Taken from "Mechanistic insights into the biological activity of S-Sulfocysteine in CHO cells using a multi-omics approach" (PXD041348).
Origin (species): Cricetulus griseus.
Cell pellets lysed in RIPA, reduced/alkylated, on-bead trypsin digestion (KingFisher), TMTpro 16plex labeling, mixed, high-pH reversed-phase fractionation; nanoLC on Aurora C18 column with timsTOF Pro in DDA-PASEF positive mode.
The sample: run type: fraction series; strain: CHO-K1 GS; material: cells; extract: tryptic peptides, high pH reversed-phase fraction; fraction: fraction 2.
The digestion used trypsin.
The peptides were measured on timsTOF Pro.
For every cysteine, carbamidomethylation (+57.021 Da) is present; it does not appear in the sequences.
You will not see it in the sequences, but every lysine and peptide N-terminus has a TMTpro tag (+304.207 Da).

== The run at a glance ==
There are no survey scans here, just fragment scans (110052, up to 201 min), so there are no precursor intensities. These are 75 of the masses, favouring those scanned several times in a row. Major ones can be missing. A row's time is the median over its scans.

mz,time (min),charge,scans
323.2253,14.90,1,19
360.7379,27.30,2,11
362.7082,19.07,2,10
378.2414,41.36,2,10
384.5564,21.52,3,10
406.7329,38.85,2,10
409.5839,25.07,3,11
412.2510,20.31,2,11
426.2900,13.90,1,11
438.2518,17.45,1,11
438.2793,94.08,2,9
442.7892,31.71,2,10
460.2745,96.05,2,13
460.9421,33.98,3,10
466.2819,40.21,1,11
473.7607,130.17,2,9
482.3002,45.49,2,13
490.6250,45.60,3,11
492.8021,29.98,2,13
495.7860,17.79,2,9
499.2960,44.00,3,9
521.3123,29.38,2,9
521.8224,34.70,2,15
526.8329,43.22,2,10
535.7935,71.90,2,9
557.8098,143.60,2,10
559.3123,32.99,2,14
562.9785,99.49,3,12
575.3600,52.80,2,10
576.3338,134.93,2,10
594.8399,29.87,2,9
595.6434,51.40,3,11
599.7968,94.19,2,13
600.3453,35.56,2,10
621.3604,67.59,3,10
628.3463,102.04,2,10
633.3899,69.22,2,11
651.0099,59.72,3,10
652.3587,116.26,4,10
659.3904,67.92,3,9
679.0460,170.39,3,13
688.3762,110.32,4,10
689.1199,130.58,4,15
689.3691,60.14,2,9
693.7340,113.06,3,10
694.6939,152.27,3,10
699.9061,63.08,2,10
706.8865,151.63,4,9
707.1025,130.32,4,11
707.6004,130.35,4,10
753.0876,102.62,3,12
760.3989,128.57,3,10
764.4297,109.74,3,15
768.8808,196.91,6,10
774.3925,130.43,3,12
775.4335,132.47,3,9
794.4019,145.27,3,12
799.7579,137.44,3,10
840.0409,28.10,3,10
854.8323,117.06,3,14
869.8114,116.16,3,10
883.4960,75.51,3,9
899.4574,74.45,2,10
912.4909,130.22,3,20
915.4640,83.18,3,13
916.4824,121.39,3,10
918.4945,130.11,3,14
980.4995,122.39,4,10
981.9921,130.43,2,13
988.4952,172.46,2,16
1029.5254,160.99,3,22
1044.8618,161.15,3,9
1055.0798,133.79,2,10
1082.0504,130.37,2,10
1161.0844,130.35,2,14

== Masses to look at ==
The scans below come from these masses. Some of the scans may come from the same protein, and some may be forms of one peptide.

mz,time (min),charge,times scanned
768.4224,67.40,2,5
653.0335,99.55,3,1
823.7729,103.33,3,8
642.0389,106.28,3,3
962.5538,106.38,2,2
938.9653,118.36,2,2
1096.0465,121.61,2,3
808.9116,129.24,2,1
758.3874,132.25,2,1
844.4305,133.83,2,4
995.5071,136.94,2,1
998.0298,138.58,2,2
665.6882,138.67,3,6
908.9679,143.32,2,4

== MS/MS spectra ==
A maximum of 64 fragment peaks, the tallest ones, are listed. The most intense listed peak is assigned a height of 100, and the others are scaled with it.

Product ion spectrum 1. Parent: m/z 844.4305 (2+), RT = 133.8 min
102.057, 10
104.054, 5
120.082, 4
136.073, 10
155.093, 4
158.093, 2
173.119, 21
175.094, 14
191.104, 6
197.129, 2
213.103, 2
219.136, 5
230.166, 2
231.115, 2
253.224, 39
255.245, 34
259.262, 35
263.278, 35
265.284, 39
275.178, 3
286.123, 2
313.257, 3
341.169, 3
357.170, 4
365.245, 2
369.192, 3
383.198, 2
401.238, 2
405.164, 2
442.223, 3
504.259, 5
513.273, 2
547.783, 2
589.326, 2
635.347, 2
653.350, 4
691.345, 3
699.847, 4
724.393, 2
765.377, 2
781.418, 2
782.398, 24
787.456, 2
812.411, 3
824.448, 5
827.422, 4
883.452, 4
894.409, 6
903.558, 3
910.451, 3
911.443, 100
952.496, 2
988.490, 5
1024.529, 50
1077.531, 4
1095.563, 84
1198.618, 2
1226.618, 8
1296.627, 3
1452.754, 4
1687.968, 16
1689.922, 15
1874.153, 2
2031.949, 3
Peaks accounted for: y2 191.104, b3 653.350, b4 782.398, b5 911.443, b6 1024.529, b7 1095.563, b8 1226.618, b3-H2O 635.347, b4-NH3 765.377, b5-NH3 894.409, a5 883.452, immonium M 104.054, immonium F 120.082
Matches:
1. FSNEEIAMATVTA	99%

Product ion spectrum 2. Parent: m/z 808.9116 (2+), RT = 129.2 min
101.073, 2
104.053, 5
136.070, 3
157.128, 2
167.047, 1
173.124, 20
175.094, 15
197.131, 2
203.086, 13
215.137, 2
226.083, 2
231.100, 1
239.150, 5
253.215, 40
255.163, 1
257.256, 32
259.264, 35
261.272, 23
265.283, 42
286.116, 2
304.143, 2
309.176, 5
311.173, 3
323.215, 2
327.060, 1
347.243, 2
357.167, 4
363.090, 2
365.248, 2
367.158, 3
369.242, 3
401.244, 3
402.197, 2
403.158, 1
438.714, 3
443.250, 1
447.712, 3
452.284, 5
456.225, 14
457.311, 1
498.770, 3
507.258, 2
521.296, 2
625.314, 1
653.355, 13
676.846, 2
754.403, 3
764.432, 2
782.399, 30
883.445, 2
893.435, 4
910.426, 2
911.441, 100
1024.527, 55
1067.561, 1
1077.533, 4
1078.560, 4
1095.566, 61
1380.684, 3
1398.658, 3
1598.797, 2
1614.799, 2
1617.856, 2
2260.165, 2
Against scan 1, the neutral mass is about 71.04 Da lighter. Recurring here: scan 1's b3, b4, b5, b6 and b7.
Peaks accounted for: b1 452.284, b3 653.355, b4 782.399, b5 911.441, b6 1024.527, b7 1095.566, b5-H2O 893.435, b10-H2O 1380.684, a4 754.403, a5 883.445, a7 1067.561, int AM 203.086, immonium M 104.053
Matches:
1. FSNEEIAMATVT	99%

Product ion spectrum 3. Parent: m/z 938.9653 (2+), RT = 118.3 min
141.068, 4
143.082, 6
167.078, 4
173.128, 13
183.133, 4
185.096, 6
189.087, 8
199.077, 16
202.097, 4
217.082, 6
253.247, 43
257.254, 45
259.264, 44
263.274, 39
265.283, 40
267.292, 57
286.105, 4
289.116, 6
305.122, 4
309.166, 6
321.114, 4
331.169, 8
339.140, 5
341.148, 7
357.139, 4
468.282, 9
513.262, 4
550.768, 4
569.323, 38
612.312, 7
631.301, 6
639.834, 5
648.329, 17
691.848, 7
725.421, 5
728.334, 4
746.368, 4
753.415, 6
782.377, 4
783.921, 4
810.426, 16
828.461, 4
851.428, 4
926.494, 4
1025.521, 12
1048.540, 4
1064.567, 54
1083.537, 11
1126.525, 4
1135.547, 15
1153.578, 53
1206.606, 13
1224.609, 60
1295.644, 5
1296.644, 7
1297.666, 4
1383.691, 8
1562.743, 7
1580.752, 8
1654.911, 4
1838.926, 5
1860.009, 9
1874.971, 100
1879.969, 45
Peaks accounted for: b1 468.282, b2 569.323, b4 753.415, b5 810.426, b7 1025.521, b9 1153.578, b10 1224.609, b11 1295.644, b10-H2O 1206.606, b14-H2O 1580.752, b11 isotope 1296.644
Matches:
1. YTPSGQSGAAASESLF	99%

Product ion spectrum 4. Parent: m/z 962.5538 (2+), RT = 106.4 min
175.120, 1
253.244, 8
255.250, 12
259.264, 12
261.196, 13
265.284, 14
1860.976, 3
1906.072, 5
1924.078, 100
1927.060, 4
Peaks accounted for: nothing assigned
Matches:
1. EEASINLNAINK	60%
2. another sequence or form	40%

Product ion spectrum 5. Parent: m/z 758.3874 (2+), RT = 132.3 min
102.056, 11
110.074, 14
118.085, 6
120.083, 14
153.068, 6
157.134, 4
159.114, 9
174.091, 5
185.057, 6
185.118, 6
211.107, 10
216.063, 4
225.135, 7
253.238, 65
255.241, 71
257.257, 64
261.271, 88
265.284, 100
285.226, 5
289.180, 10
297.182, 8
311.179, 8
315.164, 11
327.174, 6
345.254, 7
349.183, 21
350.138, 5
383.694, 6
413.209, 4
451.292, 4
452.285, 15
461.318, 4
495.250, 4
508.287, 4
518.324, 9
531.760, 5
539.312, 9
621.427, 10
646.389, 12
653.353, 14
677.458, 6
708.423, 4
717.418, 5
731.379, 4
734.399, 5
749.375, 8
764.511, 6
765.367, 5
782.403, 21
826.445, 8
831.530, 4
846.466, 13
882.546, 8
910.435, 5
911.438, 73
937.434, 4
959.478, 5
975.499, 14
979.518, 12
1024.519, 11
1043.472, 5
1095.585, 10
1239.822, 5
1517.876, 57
Compared with scan 2, the neutral mass is about 101.05 Da lighter. Shared peaks include scan 2's b1, b3, b4, b5, b6 and b7.
Peaks accounted for: y1 118.085, b1 452.285, b2 539.312, b3 653.353, b4 782.403, b5 911.438, b6 1024.519, b7 1095.585, b4-NH3 765.367, parent-H2O++ 749.375, immonium E 102.056, immonium F 120.083
Matches:
1. FSNEEIAMATV	99%

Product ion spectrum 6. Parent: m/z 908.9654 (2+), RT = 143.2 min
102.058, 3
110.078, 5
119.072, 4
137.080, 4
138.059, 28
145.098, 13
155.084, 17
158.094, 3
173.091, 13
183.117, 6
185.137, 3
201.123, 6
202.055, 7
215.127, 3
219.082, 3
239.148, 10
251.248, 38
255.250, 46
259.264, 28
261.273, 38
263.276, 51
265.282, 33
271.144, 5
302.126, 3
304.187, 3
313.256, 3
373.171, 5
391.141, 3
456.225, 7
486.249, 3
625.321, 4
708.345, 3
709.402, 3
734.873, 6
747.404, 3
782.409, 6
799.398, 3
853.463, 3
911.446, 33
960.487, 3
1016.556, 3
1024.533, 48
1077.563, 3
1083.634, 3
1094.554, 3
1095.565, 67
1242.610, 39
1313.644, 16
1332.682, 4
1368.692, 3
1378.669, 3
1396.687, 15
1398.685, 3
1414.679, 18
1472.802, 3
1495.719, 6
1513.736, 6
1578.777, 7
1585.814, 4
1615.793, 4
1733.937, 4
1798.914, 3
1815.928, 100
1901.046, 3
Relative to scan 1, the neutral mass is about 129.07 Da heavier. Recurring here: that scan's b4, b5, b6 and b7.
Peaks accounted for: y3 304.187, b4 782.409, b5 911.446, b6 1024.533, b7 1095.565, b8 1242.610, b9 1313.644, b10 1414.679, b11 1513.736, b7-H2O 1077.563, b10-H2O 1396.687
Matches:
1. FSNEEIAM[Oxidation]ATVTAL	99%

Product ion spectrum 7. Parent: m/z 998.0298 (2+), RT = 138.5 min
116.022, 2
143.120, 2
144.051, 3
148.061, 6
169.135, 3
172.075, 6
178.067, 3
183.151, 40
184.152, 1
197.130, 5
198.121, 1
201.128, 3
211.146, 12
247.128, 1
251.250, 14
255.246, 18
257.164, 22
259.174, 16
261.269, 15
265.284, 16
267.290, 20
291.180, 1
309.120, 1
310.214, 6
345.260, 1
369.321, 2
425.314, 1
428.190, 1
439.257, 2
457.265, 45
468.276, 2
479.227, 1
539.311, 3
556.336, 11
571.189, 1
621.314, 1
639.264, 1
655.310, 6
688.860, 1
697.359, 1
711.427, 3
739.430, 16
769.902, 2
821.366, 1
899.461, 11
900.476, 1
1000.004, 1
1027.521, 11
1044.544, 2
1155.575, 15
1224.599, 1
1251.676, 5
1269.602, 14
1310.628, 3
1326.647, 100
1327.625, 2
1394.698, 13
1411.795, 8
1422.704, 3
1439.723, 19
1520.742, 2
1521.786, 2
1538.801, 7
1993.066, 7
Peaks accounted for: y1 148.061, y2 247.128, y4 457.265, y5 556.336, b1 468.276, b2 539.311, b4 739.430, b5 899.461, b6 1027.521, b7 1155.575, b8 1269.602, b9 1326.647, b10 1439.723, b11 1538.801, y4-H2O 439.257, b10-NH3 1422.704, b11-NH3 1521.786, int VP-CO 169.135, int PI-CO 183.151, int VP 197.130, int PI 211.146, int IVP 310.214, int QQNG 428.190, int PI-CO isotope 184.152
Matches:
1. YASICQQNGIVPIVE	85%
2. YASICQQNGLVPIVE	15%
I/L variants: identical fragment masses.

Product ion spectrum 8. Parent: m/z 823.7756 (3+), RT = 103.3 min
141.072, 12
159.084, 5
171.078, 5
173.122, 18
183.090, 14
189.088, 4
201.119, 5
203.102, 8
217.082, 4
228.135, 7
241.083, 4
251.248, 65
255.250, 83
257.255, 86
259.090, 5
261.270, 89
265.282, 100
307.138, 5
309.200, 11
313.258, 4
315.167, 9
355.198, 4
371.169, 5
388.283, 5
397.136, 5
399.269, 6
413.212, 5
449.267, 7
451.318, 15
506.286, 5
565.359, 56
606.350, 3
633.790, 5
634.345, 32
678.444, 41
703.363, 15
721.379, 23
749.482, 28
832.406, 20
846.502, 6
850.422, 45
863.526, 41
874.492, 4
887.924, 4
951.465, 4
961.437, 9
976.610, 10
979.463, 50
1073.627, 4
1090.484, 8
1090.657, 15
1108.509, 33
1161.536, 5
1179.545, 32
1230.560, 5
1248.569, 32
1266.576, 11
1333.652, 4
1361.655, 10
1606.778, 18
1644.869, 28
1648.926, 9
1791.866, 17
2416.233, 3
Peaks accounted for: y1 451.318, y2 565.359, y3 678.444, y4 749.482, y5 863.526, y6 976.610, y7 1090.657, b2 449.267, b3 506.286, b4 634.345, b5 721.379, b6 850.422, b7 979.463, b8 1108.509, b9 1179.545, b10 1266.576, b13 1606.778, b15 1791.866, y5-NH3 846.502, y7-NH3 1073.627, b5-H2O 703.363, b6-H2O 832.406, b9-H2O 1161.536, b10-H2O 1248.569, b11-H2O 1361.655, a4 606.350, a7 951.465, int SE-CO 189.088, int SE 217.082, int IN 228.135, int EE-H2O 241.083, int EE 259.090, int SIN 315.167, int NLNA 413.212
Matches:
1. SGGQSEEEASINLNAINK	99%

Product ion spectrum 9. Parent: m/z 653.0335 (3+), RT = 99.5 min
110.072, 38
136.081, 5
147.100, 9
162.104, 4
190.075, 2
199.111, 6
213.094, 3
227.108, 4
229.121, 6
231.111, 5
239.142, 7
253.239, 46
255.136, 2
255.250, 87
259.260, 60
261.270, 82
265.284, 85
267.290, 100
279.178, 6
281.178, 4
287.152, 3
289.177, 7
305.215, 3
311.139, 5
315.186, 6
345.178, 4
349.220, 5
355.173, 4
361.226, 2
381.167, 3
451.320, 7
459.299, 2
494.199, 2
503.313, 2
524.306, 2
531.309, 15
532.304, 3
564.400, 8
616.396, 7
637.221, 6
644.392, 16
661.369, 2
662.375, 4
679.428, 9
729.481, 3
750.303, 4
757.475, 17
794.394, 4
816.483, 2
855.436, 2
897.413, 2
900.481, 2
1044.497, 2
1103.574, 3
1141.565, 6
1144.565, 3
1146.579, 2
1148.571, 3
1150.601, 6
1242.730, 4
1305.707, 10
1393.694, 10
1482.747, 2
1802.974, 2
Peaks accounted for: y1 451.320, y2 564.400, y3 679.428, y4 816.483, y7 1103.574, b2 531.309, b3 644.392, b4 757.475, b10 1393.694, a2 503.313, a3 616.396, a4 729.481, immonium H 110.072, whole tag 305.215
Matches:
1. PEILPDGDHDLK	95%

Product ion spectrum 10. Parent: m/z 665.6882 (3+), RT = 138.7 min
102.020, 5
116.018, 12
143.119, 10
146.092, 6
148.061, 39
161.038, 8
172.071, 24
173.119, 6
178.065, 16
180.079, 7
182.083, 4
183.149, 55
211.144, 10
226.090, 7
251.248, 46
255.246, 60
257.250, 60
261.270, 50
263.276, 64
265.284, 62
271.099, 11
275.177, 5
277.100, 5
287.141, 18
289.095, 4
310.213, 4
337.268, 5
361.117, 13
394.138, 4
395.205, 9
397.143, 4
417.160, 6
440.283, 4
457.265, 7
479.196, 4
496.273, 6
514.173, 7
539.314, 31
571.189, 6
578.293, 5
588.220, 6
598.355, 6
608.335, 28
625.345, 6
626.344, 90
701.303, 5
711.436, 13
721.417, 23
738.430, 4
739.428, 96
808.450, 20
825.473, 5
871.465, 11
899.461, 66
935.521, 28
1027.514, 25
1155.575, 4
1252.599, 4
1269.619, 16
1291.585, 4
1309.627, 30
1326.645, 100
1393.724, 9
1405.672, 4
The same neutral mass as scan 7, in a different charge state and at about the same time. The peaks in common include that scan's b4, b5, b6, b7, b8, b9, y1 and y4.
Peaks accounted for: y1 148.061, y4 457.265, b2 539.314, b3 626.344, b4 739.428, b5 899.461, b6 1027.514, b7 1155.575, b8 1269.619, b9 1326.645, b3-H2O 608.335, b4-H2O 721.417, b8-NH3 1252.599, b9-NH3 1309.627, a1 440.283, a3 598.355, a4 711.436, a5 871.465, int NG 172.071, int PI-CO 183.149, int PI 211.144, int CQ 289.095, int IVP 310.213
Matches:
1. YASICQQNGIVPIVE	85%
2. YASICQQNGLVPIVE	15%
I/L variants: identical fragment masses.

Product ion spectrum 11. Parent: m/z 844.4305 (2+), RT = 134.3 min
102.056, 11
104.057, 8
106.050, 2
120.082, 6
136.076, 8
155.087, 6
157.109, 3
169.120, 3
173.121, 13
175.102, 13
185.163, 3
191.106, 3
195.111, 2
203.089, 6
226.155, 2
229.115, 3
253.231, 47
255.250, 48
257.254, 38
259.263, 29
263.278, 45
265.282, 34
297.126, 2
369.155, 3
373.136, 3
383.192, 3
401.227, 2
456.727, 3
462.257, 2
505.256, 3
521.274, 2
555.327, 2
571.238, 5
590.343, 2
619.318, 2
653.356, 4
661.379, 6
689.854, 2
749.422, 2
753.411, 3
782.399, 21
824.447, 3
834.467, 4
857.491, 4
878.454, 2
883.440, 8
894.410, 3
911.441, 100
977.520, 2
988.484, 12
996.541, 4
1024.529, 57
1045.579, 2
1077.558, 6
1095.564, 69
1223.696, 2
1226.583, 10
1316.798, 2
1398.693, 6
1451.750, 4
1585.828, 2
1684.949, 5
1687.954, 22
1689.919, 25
The same precursor as scan 1 and at about the same time. Shared peaks include that scan's b3, b4, b5, b6, b7 and y2.
Peaks accounted for: y2 191.106, y5 462.257, b3 653.356, b4 782.399, b5 911.441, b6 1024.529, b7 1095.564, b10 1398.693, b5-NH3 894.410, b7-H2O 1077.558, int NEE 373.136, immonium E 102.056, immonium F 120.082
Matches:
1. FSNEEIAMATVTA	99%

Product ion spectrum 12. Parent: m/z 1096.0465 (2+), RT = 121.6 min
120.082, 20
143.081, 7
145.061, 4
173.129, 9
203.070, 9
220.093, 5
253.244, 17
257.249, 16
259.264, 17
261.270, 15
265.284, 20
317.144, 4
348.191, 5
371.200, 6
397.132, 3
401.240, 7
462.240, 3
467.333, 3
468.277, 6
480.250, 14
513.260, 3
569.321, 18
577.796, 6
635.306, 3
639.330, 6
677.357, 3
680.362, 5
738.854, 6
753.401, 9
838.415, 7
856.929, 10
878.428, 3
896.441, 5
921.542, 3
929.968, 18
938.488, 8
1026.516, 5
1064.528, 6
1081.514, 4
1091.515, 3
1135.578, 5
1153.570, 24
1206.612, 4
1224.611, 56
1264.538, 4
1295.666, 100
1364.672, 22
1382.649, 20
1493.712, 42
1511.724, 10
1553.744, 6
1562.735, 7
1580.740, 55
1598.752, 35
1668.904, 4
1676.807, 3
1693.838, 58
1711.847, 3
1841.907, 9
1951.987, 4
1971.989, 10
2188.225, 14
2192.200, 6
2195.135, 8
Compared with scan 3, this peptide measures about 314.16 Da heavier. The peaks in common include scan 3's b1, b2, b4, b9, b10 and b11.
Peaks accounted for: y2 220.093, y4 480.250, y6 680.362, y8 896.441, b1 468.277, b2 569.321, b4 753.401, b6 938.488, b9 1153.570, b10 1224.611, b11 1295.666, b13 1511.724, b14 1598.752, b15 1711.847, b17 1971.989, y2-NH3 203.070, y4-H2O 462.240, y8-H2O 878.428, y11-H2O 1091.515, b8-H2O 1064.528, b9-H2O 1135.578, b10-H2O 1206.612, b12-H2O 1364.672, b13-H2O 1493.712, b14-H2O 1580.740, b15-H2O 1693.838, b16-NH3 1841.907, int AA 143.081, int SG 145.061, int SLF 348.191, immonium F 120.082
Matches:
1. YTPSGQSGAAASESLFISN	99%

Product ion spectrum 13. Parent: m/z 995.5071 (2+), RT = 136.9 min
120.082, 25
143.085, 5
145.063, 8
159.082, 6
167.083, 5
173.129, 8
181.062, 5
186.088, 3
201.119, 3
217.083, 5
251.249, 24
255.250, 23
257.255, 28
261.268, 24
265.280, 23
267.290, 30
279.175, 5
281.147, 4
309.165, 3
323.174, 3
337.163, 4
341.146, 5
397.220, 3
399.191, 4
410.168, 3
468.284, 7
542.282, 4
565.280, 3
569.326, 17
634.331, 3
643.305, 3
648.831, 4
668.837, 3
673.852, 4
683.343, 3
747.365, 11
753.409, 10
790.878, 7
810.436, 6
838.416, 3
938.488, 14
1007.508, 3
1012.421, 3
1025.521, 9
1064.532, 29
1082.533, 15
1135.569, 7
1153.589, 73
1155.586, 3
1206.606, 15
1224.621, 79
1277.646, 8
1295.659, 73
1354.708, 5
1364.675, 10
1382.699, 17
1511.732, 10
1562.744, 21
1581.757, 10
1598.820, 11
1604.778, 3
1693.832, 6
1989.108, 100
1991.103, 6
Against scan 3, the neutral mass is about 113.08 Da heavier. Recurring here: scan 3's b1, b2, b4, b5, b7, b9, b10 and b11.
Peaks accounted for: y2 279.175, b1 468.284, b2 569.326, b4 753.409, b5 810.436, b6 938.488, b7 1025.521, b8 1082.533, b9 1153.589, b10 1224.621, b11 1295.659, b12 1382.699, b13 1511.732, b7-H2O 1007.508, b8-H2O 1064.532, b9-H2O 1135.569, b10-H2O 1206.606, b11-H2O 1277.646, b12-H2O 1364.675, b14-NH3 1581.757, b15-H2O 1693.832, int GQ 186.088, int SE 217.083, immonium F 120.082
Matches:
1. YTPSGQSGAAASESLFI	99%

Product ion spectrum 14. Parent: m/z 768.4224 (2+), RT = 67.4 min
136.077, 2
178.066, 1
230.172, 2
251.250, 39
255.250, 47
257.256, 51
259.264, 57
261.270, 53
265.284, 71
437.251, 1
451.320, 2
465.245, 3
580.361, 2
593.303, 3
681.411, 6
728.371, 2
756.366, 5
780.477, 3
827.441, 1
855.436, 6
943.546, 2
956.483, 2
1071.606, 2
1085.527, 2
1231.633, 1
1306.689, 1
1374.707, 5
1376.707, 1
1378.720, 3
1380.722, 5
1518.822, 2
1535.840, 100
Peaks accounted for: y1 451.320, y2 580.361, y3 681.411, y4 780.477, y5 943.546, y6 1071.606, b1 465.245, b2 593.303, b3 756.366, b4 855.436, b5 956.483, b6 1085.527, a1 437.251, a3 728.371, a4 827.441, parent 1535.840, immonium Y 136.077
Matches:
1. CQYVTEK	90%

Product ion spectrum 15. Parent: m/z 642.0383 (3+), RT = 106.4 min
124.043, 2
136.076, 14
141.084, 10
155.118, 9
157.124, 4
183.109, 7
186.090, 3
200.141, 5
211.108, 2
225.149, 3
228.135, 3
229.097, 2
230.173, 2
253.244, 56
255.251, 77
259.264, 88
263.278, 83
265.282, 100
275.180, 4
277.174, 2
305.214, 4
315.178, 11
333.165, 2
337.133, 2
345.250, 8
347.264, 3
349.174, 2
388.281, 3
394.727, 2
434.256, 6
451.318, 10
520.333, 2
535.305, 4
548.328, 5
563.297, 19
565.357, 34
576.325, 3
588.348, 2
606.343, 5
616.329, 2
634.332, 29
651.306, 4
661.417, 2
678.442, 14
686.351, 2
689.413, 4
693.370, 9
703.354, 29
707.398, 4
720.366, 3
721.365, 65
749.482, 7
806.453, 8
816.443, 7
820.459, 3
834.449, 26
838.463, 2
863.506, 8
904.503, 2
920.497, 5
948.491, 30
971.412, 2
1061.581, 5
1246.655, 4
Compared with scan 8, this peptide measures about 545.21 Da lighter. Shared peaks include that scan's y1, y2, y3 and y4. Moved by the same mass: scan 8's b7 to 434.256 (b1 here), b8 to 563.297 (b2 here), b9 to 634.332 (b3 here), b10 to 721.365 (b4 here), b13 to 1061.581 (b7 here).
Peaks accounted for: y1 451.318, y2 565.357, y3 678.442, y4 749.482, b1 434.256, b2 563.297, b3 634.332, b4 721.365, b5 834.449, b6 948.491, b7 1061.581, b9 1246.655, y2-NH3 548.328, y3-NH3 661.417, b3-H2O 616.329, b4-H2O 703.354, b5-H2O 816.443, a2 535.305, a3 606.343, a4 693.370, a5 806.453, a6 920.497, whole tag 305.214
Matches:
1. EEASINLNAINK	99%

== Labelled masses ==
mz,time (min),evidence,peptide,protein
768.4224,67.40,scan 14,CQYVTEK,Aldoa
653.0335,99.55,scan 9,PEILPDGDHDLK,Aldoa
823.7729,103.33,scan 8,SGGQSEEEASINLNAINK,Aldoa
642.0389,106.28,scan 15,EEASINLNAINK,Aldoa
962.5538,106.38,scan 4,EEASINLNAINK (uncertain),"Aldoa, if the peptide is right"
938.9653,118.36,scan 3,YTPSGQSGAAASESLF,Aldoa
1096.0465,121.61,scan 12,YTPSGQSGAAASESLFISN,Aldoa
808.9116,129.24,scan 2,FSNEEIAMATVT,Aldoa
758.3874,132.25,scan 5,FSNEEIAMATV,Aldoa
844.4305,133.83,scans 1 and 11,FSNEEIAMATVTA,Aldoa
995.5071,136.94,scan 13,YTPSGQSGAAASESLFI,Aldoa
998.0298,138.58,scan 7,YASICQQNGIVPIVE,Aldoa
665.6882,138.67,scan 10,YASICQQNGIVPIVE,Aldoa
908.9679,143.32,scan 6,FSNEEIAM[Oxidation]ATVTAL,Aldoa

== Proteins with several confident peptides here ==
- Scans 1, 2, 3, 5, 6, 7, 8, 9, 10, 11, 12, 13, 14 and 15: 12 peptides of Fructose-bisphosphate aldolase (Aldoa, A0A061IB69). These scans cover residues 228-254, 256-262, 298-311, 326-343 and 397-415 of its 418 residues. Scan 4 may belong here too.